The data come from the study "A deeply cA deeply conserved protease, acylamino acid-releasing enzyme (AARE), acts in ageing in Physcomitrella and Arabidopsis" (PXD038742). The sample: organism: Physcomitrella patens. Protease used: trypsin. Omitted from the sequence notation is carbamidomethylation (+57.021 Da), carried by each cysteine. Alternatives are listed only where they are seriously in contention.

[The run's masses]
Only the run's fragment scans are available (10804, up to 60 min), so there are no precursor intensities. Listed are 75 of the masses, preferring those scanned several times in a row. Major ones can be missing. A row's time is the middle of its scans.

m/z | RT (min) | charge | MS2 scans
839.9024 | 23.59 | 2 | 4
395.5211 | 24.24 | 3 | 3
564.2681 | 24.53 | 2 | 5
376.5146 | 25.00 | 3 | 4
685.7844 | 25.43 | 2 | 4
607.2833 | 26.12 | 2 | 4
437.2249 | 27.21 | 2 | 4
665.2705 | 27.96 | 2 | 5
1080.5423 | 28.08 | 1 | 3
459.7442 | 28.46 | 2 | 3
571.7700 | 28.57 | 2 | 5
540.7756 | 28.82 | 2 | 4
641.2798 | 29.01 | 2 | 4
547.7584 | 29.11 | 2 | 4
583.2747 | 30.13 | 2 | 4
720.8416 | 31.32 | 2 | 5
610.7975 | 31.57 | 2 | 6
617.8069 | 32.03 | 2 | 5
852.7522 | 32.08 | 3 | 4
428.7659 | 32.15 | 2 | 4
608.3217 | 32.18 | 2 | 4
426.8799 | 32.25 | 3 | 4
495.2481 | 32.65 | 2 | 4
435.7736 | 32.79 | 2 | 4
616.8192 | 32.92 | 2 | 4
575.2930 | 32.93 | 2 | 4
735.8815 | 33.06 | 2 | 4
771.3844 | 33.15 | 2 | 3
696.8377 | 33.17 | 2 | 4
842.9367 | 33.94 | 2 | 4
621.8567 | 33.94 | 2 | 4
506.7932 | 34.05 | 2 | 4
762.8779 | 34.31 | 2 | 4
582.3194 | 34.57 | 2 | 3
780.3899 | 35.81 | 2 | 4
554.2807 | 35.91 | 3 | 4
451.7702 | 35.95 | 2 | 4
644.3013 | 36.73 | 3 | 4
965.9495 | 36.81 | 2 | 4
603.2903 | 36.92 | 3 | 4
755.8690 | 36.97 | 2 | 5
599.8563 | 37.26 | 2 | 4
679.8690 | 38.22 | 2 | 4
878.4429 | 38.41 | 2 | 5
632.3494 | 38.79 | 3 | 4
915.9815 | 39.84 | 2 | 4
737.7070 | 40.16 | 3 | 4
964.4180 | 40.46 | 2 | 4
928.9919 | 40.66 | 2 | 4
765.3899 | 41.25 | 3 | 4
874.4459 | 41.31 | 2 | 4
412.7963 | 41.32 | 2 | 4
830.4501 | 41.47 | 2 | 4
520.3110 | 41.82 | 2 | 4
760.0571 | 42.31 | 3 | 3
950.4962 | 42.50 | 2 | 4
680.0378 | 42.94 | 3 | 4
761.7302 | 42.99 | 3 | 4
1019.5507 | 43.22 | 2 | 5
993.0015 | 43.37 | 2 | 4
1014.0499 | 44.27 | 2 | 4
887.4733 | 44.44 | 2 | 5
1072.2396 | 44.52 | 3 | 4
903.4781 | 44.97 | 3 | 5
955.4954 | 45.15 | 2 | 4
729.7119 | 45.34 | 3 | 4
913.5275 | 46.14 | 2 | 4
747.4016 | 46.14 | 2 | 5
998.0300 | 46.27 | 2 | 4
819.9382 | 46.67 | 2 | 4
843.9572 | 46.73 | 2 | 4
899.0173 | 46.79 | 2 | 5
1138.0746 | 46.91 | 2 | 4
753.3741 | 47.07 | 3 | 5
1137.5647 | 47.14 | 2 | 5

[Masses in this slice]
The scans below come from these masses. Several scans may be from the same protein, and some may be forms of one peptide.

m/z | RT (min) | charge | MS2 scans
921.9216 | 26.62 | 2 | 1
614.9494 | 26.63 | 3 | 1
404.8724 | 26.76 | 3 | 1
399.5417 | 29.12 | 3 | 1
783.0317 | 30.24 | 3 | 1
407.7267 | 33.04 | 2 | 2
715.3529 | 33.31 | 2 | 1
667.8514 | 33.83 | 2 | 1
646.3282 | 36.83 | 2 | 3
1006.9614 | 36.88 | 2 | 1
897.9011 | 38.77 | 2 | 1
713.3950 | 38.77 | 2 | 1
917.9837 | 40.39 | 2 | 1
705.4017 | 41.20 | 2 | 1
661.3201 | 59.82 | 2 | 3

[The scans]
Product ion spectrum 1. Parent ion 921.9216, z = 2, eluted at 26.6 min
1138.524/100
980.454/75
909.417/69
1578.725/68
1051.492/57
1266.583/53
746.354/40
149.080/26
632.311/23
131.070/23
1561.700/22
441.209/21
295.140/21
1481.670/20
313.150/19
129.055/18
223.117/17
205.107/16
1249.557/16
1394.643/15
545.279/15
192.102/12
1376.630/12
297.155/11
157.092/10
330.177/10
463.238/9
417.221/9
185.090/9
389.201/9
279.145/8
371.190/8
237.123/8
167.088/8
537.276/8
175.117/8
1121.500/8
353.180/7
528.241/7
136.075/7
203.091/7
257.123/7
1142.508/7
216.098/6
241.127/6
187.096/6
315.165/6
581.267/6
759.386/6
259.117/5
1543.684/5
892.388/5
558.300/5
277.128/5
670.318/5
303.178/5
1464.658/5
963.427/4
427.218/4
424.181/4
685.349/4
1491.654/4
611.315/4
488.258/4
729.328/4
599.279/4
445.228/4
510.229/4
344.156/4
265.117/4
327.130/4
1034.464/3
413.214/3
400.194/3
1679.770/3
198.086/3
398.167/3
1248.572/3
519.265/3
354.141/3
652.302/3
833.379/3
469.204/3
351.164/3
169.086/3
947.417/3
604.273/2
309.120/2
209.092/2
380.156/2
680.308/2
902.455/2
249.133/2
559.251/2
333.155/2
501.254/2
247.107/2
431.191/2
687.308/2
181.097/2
Candidate sequences:
1. YTPSQQSAAYNSGANQR (secure)
Peak annotations:
175.117	y1
303.178	y2
417.221	y3
488.258	y4
545.279	y5
632.311	y6
746.354	y7
909.417	y8
980.454	y9
1051.492	y10
1138.524	y11
1266.583	y12
1394.643	y13
1481.670	y14
1578.725	y15
1679.770	y16
265.117	b2
400.194	y3-NH3
729.328	y7-NH3
892.388	y8-NH3
963.427	y9-NH3
1034.464	y10-NH3
1121.500	y11-NH3
1248.572	y12-H2O
1249.557	y12-NH3
1376.630	y13-H2O
1464.658	y14-NH3
1561.700	y15-NH3
247.107	b2-H2O
431.191	b4-H2O
559.251	b5-H2O
687.308	b6-H2O
237.123	a2
185.090	internal PS
198.086	internal SQ-H2O
216.098	internal SQ
257.123	internal QQ
295.140	internal PSQ-H2O
313.150	internal PSQ
344.156	internal SQQ
441.209	internal PSQQ
528.241	internal PSQQS
599.279	internal PSQQSA
136.075	immonium Y

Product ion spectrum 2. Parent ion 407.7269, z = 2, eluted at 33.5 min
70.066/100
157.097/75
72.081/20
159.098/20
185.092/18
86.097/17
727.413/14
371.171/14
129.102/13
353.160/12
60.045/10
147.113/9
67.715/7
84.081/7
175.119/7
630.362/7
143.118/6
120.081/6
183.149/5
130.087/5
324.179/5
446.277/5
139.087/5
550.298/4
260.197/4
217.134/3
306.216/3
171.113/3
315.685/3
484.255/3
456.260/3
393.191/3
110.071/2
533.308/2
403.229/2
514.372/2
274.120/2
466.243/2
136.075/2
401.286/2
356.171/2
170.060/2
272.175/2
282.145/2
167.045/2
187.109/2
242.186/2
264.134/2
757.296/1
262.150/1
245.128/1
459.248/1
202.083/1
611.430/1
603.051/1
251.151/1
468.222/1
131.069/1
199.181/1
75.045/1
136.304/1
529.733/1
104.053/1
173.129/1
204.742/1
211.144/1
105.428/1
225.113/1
Candidate sequences:
1. SPPSWLK (secure)
Peak annotations:
147.113	y1
260.197	y2
446.277	y3
533.308	y4
630.362	y5
315.685	y5²⁺
727.413	y6
185.092	b2
282.145	b3
129.102	y1-H2O
130.087	y1-NH3
242.186	y2-H2O
264.134	b3-H2O
60.045	a1
157.097	a2
274.120	internal SW
353.160	internal PSW-H2O
371.171	internal PSW
468.222	internal PPSW
484.255	internal PSWL
70.066	immonium P
84.081	immonium K-NH3
86.097	immonium L/I

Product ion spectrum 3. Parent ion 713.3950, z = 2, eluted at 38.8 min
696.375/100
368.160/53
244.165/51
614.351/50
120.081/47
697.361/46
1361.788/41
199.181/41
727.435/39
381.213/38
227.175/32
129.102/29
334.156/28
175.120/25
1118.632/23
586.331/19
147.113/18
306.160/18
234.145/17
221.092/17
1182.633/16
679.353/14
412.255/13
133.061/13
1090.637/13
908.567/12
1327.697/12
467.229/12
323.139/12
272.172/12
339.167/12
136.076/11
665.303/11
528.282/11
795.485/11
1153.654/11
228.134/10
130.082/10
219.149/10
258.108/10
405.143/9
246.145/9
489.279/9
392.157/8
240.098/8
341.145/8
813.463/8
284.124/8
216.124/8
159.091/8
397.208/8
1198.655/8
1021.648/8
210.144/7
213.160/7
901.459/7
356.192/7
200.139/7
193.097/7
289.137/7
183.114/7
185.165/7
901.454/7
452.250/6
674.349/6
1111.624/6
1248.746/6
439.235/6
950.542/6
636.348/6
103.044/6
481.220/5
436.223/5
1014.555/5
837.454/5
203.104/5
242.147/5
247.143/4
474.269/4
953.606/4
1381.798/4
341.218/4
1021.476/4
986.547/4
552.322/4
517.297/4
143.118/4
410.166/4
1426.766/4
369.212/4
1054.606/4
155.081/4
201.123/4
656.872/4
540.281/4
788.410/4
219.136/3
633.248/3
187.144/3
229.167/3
Candidate sequences:
1. (+42.01)-ASGM(+15.99)LLNRLPAPK (probable)
Peak annotations:
147.113	y1
244.165	y2
412.255	y4
795.485	y7
908.567	y8
1021.648	y9
656.872	y12²⁺
258.108	b3
405.143	b4
901.454	b8
1182.633	b11
129.102	y1-H2O
1248.746	y12-CH4SO
240.098	b3-H2O
341.145	b4-CH4SO
837.454	b8-CH4SO
950.542	b9-CH4SO
1118.632	b11-CH4SO

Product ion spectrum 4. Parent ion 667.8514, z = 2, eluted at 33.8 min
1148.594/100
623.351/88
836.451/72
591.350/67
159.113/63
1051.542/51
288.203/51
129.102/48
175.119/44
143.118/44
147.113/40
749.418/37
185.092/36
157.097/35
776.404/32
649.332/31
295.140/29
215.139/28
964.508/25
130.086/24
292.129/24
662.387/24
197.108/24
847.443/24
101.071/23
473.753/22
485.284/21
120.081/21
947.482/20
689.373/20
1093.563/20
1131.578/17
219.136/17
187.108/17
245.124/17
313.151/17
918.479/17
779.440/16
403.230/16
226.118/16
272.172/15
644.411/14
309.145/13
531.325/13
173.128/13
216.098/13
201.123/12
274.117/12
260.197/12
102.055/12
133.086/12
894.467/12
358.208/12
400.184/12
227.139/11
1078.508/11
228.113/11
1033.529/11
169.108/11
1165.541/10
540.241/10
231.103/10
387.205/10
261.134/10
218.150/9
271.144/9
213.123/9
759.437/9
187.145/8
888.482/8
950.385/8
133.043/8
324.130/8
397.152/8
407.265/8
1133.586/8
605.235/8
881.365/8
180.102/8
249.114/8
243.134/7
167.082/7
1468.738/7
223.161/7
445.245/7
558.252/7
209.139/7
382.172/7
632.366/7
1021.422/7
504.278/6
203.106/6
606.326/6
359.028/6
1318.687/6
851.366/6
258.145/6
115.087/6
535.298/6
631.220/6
Candidate sequences:
1. SVPSQSSAPSFIK (secure)
Peak annotations:
147.113	y1
260.197	y2
407.265	y3
591.350	y5
662.387	y6
749.418	y7
836.451	y8
964.508	y9
1051.542	y10
1148.594	y11
187.108	b2
129.102	y1-H2O
130.086	y1-NH3
947.482	y9-NH3
473.753	y9-H2O²⁺
1033.529	y10-H2O
1131.578	y11-NH3
159.113	a2
295.140	internal PSQ-H2O
313.151	internal PSQ
400.184	internal PSQS
445.245	internal PSFI
558.252	internal PSQSSA
101.071	immonium Q
120.081	immonium F

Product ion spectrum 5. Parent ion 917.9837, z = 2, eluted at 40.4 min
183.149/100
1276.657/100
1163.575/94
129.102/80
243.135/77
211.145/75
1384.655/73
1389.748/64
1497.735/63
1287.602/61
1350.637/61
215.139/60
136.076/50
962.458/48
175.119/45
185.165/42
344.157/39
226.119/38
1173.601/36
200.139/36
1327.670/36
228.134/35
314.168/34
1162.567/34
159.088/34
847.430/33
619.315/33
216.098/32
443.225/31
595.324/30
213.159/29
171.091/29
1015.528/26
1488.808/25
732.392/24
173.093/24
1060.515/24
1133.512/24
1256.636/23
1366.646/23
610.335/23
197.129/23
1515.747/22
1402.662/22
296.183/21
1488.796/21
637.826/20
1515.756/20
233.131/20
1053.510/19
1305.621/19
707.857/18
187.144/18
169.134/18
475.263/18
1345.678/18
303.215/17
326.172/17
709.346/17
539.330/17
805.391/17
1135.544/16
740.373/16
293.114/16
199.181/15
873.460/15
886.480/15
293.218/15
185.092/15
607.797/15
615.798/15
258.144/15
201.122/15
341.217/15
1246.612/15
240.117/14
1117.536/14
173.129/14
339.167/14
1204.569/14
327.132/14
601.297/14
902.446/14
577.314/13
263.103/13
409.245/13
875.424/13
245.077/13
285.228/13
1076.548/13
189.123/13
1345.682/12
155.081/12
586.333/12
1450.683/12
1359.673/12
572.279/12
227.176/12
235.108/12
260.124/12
Candidate sequences:
1. LPPTWKYESATASTLVA (secure)
Peak annotations:
189.123	y2
211.145	b2
409.245	b4
595.324	b5
886.480	b7
1015.528	b8
1173.601	b10
637.826	b11²⁺
1345.678	b12
873.460	b16²⁺
577.314	b5-H2O
1256.636	b11-H2O
1327.670	b12-H2O
707.857	b13-H2O²⁺
1515.747	b14-H2O
183.149	a2
136.076	immonium Y

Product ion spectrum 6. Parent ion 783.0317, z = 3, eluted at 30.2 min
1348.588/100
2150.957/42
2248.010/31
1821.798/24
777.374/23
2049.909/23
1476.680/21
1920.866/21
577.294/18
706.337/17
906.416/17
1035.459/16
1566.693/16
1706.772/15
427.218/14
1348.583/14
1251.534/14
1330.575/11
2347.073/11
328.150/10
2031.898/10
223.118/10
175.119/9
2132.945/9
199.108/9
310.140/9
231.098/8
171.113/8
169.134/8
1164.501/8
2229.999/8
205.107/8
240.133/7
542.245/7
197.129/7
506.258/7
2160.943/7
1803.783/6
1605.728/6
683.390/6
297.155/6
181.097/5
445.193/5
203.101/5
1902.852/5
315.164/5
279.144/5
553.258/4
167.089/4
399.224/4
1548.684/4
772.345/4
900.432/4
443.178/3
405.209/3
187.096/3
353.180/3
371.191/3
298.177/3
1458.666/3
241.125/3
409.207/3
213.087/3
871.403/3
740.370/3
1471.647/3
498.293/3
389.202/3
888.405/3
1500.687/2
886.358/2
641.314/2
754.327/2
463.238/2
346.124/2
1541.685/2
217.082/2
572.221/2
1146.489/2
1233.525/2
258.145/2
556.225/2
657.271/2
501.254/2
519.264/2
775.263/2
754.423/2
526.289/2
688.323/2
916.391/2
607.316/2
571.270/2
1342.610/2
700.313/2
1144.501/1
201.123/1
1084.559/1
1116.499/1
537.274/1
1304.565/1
Candidate sequences:
1. VPTEVDTEKPSEEEAEATTER (secure)
Peak annotations:
175.119	y1
405.209	y3
506.258	y4
577.294	y5
706.337	y6
777.374	y7
906.416	y8
1035.459	y9
1164.501	y10
1251.534	y11
1348.588	y12
1476.680	y13
1605.728	y14
1706.772	y15
1821.798	y16
1920.866	y17
2049.909	y18
2150.957	y19
2248.010	y20
197.129	b2
298.177	b3
427.218	b4
526.289	b5
641.314	b6
871.403	b8
688.323	y6-H2O
888.405	y8-H2O
1146.489	y10-H2O
1233.525	y11-H2O
1330.575	y12-H2O
1458.666	y13-H2O
1803.783	y16-H2O
1902.852	y17-H2O
2031.898	y18-H2O
2132.945	y19-H2O
2229.999	y20-H2O
409.207	b4-H2O
169.134	a2
399.224	a4
498.293	a5
2347.073	precursor
171.113	internal PT-CO
181.097	internal PT-H2O
199.108	internal PT
203.101	internal TT
213.087	internal TE-H2O
217.082	internal DT
231.098	internal TE
240.133	internal EK-H2O
258.145	internal EK
310.140	internal PTE-H2O
328.150	internal PTE
346.124	internal DTE
443.178	internal PSEE
445.193	internal TEVD
542.245	internal PTEVD
572.221	internal PSEEE

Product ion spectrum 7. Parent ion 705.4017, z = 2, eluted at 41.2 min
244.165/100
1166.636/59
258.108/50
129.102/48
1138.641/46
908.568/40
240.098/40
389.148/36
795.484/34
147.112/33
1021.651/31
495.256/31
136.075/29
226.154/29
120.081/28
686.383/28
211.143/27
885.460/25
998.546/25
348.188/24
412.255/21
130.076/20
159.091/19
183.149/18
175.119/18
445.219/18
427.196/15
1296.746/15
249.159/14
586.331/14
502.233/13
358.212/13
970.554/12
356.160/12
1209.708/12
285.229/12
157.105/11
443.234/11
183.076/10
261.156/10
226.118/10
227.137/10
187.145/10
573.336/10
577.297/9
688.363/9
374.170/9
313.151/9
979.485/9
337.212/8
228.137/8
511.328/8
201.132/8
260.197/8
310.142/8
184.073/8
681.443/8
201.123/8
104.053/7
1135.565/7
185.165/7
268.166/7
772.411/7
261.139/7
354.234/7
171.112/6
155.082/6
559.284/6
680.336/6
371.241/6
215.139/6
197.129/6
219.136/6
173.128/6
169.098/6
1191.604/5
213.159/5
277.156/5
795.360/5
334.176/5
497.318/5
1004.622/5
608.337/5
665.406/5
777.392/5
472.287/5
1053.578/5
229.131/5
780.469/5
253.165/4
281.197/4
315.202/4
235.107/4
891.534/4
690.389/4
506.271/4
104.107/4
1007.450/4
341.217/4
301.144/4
Against scan 3, the neutral mass is about 15.99 Da lighter. Shared peaks include that scan's b3, y1, y2, y4, y7, y8 and y9. Moved by the same mass: scan 3's b4 to 389.148, b8 to 885.460, b11 to 1166.636.
Candidate sequences:
1. (+42.01)-ASGMLLNRLPAPK (secure)
Peak annotations:
147.112	y1
244.165	y2
315.202	y3
412.255	y4
681.443	y6
795.484	y7
908.568	y8
1021.651	y9
511.328	y9²⁺
1209.708	y11
1296.746	y12
258.108	b3
389.148	b4
502.233	b5
885.460	b8
443.234	b8²⁺
998.546	b9
1166.636	b11
129.102	y1-H2O
226.154	y2-H2O
227.137	y2-NH3
891.534	y8-NH3
1004.622	y9-NH3
183.076	b2-H2O
240.098	b3-H2O
970.554	a9
1138.641	a11
169.098	internal PA
183.149	internal LP-CO
211.143	internal LP
341.217	internal LLN
497.318	internal LLNR
104.053	immonium M

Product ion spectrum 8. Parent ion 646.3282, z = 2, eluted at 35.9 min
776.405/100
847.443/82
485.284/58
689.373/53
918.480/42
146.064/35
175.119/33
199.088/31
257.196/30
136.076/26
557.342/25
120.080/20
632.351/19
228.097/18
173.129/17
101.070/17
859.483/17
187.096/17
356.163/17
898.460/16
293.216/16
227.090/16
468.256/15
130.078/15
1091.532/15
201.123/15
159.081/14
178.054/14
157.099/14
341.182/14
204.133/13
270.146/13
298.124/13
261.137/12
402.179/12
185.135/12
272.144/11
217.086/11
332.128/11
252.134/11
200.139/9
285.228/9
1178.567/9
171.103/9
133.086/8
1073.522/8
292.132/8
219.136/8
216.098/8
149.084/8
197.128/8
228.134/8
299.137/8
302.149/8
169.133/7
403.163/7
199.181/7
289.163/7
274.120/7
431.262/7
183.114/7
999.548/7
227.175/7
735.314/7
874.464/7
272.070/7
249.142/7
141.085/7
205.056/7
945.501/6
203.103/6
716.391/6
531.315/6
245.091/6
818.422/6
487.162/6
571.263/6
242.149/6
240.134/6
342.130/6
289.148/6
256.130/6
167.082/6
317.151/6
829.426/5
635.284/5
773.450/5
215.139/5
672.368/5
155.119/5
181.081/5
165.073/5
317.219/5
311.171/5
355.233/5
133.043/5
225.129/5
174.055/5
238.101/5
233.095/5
Candidate sequences: no reliable match

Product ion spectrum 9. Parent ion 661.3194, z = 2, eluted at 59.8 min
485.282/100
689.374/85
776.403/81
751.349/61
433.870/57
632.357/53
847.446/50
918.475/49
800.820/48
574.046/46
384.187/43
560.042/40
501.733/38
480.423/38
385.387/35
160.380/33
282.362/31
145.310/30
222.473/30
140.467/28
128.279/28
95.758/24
Candidate sequences: no reliable match

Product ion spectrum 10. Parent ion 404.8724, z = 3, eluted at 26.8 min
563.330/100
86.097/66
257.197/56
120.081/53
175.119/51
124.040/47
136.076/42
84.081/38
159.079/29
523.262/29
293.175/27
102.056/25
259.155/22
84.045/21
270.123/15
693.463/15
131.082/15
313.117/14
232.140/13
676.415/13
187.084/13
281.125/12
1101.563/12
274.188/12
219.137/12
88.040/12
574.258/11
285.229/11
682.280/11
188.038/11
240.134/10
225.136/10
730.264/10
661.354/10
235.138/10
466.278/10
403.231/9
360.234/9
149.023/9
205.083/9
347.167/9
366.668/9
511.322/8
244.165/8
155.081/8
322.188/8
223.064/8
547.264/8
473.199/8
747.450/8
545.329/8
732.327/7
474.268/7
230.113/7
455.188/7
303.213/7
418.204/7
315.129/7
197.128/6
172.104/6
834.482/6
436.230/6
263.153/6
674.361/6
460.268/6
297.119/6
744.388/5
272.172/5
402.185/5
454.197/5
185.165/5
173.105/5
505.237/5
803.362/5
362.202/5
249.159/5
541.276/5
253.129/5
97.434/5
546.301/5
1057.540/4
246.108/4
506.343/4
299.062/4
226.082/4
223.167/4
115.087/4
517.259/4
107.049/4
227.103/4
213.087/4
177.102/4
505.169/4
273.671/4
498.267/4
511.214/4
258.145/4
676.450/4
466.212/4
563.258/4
Candidate sequences:
1. GM(+15.99)SSSALPYKR (secure)
Peak annotations:
175.119	y1
303.213	y2
466.278	y3
563.330	y4
676.415	y5
747.450	y6
834.482	y7
546.301	y4-NH3
315.129	b4-CH4SO
473.199	b6-CH4SO
246.108	internal SSA
84.081	immonium K-NH3
86.097	immonium L/I
136.076	immonium Y

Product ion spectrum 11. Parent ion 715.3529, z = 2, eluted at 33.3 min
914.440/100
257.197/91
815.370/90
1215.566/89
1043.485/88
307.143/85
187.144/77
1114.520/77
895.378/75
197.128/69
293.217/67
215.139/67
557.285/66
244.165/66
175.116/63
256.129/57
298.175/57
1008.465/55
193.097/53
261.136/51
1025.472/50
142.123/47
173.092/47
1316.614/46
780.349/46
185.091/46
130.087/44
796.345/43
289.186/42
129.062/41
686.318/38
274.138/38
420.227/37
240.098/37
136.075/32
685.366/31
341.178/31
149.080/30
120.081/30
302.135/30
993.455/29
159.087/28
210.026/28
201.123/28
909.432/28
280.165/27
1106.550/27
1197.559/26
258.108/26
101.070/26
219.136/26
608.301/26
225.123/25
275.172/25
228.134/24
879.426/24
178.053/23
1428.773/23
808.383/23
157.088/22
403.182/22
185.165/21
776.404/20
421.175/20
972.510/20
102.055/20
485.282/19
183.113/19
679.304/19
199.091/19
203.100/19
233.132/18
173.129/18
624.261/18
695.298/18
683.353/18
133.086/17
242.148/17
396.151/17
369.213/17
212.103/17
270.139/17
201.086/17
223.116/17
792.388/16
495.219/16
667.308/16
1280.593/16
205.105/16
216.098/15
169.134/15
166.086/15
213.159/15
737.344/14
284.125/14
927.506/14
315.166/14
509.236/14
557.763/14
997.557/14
Candidate sequences:
1. ITTAEVEEHICK (secure)
Peak annotations:
307.143	y2
420.227	y3
557.285	y4
815.370	y6
914.440	y7
1043.485	y8
1114.520	y9
557.763	y9²⁺
1215.566	y10
1316.614	y11
215.139	b2
130.087	y1-NH3
1025.472	y8-H2O
1197.559	y10-H2O
197.128	b2-H2O
298.175	b3-H2O
369.213	b4-H2O
187.144	a2
284.125	internal TAE-H2O
302.135	internal TAE
396.151	internal EEH
403.182	internal TTAE
495.219	internal VEEH
509.236	internal EEHI
102.055	immonium E
Another precursor seems to contribute: SSVM(+15.99)IDGGEFDGAK [z=2] - b3 274.138, y3 275.172, b4 421.175, y8 780.349, y9 895.378, y10 1008.465

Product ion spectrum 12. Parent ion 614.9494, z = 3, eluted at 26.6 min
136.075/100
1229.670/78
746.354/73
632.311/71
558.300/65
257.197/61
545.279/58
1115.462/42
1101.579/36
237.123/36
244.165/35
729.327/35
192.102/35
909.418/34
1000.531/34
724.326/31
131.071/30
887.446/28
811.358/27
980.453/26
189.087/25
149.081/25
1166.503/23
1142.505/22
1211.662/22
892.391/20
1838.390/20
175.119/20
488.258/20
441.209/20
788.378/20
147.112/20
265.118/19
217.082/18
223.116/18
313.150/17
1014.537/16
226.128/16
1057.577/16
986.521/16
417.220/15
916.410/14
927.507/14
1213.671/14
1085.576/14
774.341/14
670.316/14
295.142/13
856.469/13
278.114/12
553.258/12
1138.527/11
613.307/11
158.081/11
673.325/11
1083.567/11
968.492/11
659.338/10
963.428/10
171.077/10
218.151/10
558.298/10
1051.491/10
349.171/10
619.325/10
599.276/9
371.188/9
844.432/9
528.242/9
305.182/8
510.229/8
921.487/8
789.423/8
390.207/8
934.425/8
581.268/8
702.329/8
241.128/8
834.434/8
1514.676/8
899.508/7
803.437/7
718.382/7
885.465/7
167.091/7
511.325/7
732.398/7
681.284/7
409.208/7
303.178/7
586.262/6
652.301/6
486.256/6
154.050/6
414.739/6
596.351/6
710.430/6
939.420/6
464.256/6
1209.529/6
Same neutral mass as scan 1, in a different charge state and at about the same time. Recurring here: that scan's y4, y5, y6, y7, y8, y9, y10 and y11.
Candidate sequences:
1. YTPSQQSAAYNSGANQR (secure)
Peak annotations:
175.119	y1
303.178	y2
417.220	y3
488.258	y4
545.279	y5
632.311	y6
746.354	y7
909.418	y8
980.453	y9
1051.491	y10
1138.527	y11
265.118	b2
934.425	b9
729.327	y7-NH3
892.391	y8-NH3
963.428	y9-NH3
774.341	b7-H2O
916.410	b9-H2O
237.123	a2
295.142	internal PSQ-H2O
313.150	internal PSQ
441.209	internal PSQQ
528.242	internal PSQQS
599.276	internal PSQQSA
136.075	immonium Y

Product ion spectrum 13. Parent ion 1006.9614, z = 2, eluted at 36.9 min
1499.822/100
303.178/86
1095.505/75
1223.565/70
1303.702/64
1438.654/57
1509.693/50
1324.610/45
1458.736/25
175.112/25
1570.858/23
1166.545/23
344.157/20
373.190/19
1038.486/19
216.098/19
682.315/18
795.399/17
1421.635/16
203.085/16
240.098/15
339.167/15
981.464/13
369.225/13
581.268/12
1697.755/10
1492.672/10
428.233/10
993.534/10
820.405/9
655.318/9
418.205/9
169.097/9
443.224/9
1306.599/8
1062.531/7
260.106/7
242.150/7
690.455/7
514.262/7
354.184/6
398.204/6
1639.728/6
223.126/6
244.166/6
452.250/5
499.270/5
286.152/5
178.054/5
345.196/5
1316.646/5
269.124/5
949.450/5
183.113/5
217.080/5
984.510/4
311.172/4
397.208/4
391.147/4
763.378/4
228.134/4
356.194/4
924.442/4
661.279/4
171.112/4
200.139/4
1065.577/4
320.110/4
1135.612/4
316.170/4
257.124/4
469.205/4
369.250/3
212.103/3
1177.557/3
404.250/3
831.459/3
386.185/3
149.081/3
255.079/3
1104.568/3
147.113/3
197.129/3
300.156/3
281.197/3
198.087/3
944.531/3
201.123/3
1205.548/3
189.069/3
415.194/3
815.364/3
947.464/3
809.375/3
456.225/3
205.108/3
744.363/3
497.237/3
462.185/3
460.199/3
Candidate sequences:
1. MALGMANTGAGGGELTYDQR (secure)
Peak annotations:
303.178	y2
418.205	y3
581.268	y4
682.315	y5
795.399	y6
924.442	y7
981.464	y8
1038.486	y9
1095.505	y10
1166.545	y11
1223.565	y12
1324.610	y13
1438.654	y14
1509.693	y15
1697.755	y17
203.085	b2
316.170	b3
373.190	b4
286.152	y2-NH3
1205.548	y12-H2O
1306.599	y13-H2O
1421.635	y14-NH3
1492.672	y15-NH3
345.196	a4
171.112	internal LG
189.069	internal GM
198.087	internal NT-H2O
216.098	internal NT
242.150	internal ALG
260.106	internal GMA
300.156	internal GEL
344.157	internal ANTG

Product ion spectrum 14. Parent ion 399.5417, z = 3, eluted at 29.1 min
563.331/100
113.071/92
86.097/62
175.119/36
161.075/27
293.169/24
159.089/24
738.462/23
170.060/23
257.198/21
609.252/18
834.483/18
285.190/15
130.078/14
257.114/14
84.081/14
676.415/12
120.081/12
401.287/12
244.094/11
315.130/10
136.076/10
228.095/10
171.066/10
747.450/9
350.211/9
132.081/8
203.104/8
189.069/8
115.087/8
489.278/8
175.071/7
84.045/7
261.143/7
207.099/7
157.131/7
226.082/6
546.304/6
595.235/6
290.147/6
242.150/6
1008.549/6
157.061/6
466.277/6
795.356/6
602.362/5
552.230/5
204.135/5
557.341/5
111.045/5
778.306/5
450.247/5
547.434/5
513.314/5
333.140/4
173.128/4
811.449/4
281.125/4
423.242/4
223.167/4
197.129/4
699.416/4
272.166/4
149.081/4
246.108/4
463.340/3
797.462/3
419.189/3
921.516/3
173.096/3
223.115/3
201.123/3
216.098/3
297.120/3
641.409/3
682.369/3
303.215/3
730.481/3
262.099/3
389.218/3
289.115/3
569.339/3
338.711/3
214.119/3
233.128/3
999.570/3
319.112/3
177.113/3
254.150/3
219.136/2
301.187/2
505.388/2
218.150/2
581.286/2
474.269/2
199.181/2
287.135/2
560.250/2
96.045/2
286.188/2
Against scan 10, the neutral mass is about 15.99 Da lighter. Recurring here: that scan's y1, y2, y3, y4, y5, y6 and y7.
Candidate sequences:
1. GMSSSALPYKR (secure)
Peak annotations:
175.119	y1
303.215	y2
466.277	y3
563.331	y4
676.415	y5
338.711	y5²⁺
747.450	y6
834.483	y7
921.516	y8
1008.549	y9
189.069	b2
286.188	y2-NH3
546.304	y4-NH3
161.075	a2
246.108	internal SSA
333.140	internal SSSA
389.218	internal PYK
84.081	immonium K-NH3
86.097	immonium L/I
136.076	immonium Y

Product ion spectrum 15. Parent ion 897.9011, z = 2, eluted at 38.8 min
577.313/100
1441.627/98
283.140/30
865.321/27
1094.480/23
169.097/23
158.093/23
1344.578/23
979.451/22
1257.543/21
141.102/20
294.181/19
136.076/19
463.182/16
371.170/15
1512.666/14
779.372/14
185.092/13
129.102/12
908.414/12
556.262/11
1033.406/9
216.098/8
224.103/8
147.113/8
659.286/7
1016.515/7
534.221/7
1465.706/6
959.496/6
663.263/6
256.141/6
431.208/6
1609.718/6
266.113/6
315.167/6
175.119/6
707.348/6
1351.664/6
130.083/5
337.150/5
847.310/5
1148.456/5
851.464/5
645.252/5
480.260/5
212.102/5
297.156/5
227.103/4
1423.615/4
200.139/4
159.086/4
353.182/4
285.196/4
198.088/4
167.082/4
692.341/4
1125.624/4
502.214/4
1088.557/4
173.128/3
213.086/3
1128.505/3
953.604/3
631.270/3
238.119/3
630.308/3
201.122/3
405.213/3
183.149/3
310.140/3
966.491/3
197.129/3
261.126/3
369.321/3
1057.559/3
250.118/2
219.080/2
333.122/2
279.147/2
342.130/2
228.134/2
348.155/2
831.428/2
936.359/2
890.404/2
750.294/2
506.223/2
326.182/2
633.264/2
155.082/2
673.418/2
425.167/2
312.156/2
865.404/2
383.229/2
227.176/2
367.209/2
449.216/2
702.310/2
Candidate sequences:
1. NAPAPSYDAESDPWFK (secure)
Peak annotations:
147.113	y1
294.181	y2
480.260	y3
577.313	y4
692.341	y5
779.372	y6
908.414	y7
979.451	y8
1094.480	y9
1257.543	y10
1344.578	y11
1441.627	y12
1512.666	y13
1609.718	y14
283.140	b3
129.102	y1-H2O
890.404	y7-H2O
1423.615	y12-H2O
266.113	b3-NH3
337.150	b4-NH3
158.093	a2
141.102	internal AP-CO
167.082	internal PS-H2O
169.097	internal AP
185.092	internal PS
213.086	internal DP
348.155	internal PSY
353.182	internal PAPS
431.208	internal PWF
463.182	internal PSYD
534.221	internal PSYDA
631.270	internal PAPSYD
663.263	internal PSYDAE
136.076	immonium Y

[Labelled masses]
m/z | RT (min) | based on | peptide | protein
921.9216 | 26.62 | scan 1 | YTPSQQSAAYNSGANQR | SKI-interacting protein SKIP SNW domain-containing protein (A9S8J4)
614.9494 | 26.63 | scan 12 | YTPSQQSAAYNSGANQR | SKI-interacting protein SKIP SNW domain-containing protein (A9S8J4)
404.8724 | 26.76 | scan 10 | GM(+15.99)SSSALPYKR | Small ribosomal subunit protein uS15 N-terminal domain-containing protein (A9RKW1)
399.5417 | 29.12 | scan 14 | GMSSSALPYKR | Small ribosomal subunit protein uS15 N-terminal domain-containing protein (A9RKW1)
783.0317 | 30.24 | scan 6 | VPTEVDTEKPSEEEAEATTER | SKI-interacting protein SKIP SNW domain-containing protein (A9S8J4)
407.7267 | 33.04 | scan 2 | SPPSWLK | Small ribosomal subunit protein uS15 N-terminal domain-containing protein (A9RKW1)
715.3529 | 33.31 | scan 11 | ITTAEVEEHICK | Small ribosomal subunit protein uS15 N-terminal domain-containing protein (A9RKW1)
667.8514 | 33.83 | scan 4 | SVPSQSSAPSFIK | SKI-interacting protein SKIP SNW domain-containing protein (A9S8J4)
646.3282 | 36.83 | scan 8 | not assigned | -
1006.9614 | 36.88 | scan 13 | MALGMANTGAGGGELTYDQR | SKI-interacting protein SKIP SNW domain-containing protein (A9S8J4)
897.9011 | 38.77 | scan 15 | NAPAPSYDAESDPWFK | SKI-interacting protein SKIP SNW domain-containing protein (A9S8J4)
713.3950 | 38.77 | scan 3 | (+42.01)-ASGM(+15.99)LLNRLPAPK | SKI-interacting protein SKIP SNW domain-containing protein (A9S8J4)
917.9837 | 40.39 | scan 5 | LPPTWKYESATASTLVA | Small ribosomal subunit protein uS15 N-terminal domain-containing protein (A9RKW1)
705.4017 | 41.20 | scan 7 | (+42.01)-ASGMLLNRLPAPK | SKI-interacting protein SKIP SNW domain-containing protein (A9S8J4)
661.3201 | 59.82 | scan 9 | not assigned | -

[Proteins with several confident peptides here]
- Scans 1, 3, 4, 6, 7, 12, 13 and 15: 6 peptides of SKI-interacting protein SKIP SNW domain-containing protein (LOC112289756, A9S8J4, Physcomitrium patens). These scans cover residues 2-30, 130-150, 170-199 and 434-453 of its 604 residues.
- Scans 2, 5, 10, 11 and 14: 4 peptides of Small ribosomal subunit protein uS15 N-terminal domain-containing protein (LOC112284262, A9RKW1, Physcomitrium patens). These scans cover residues 10-39 and 135-151 of its 151 residues.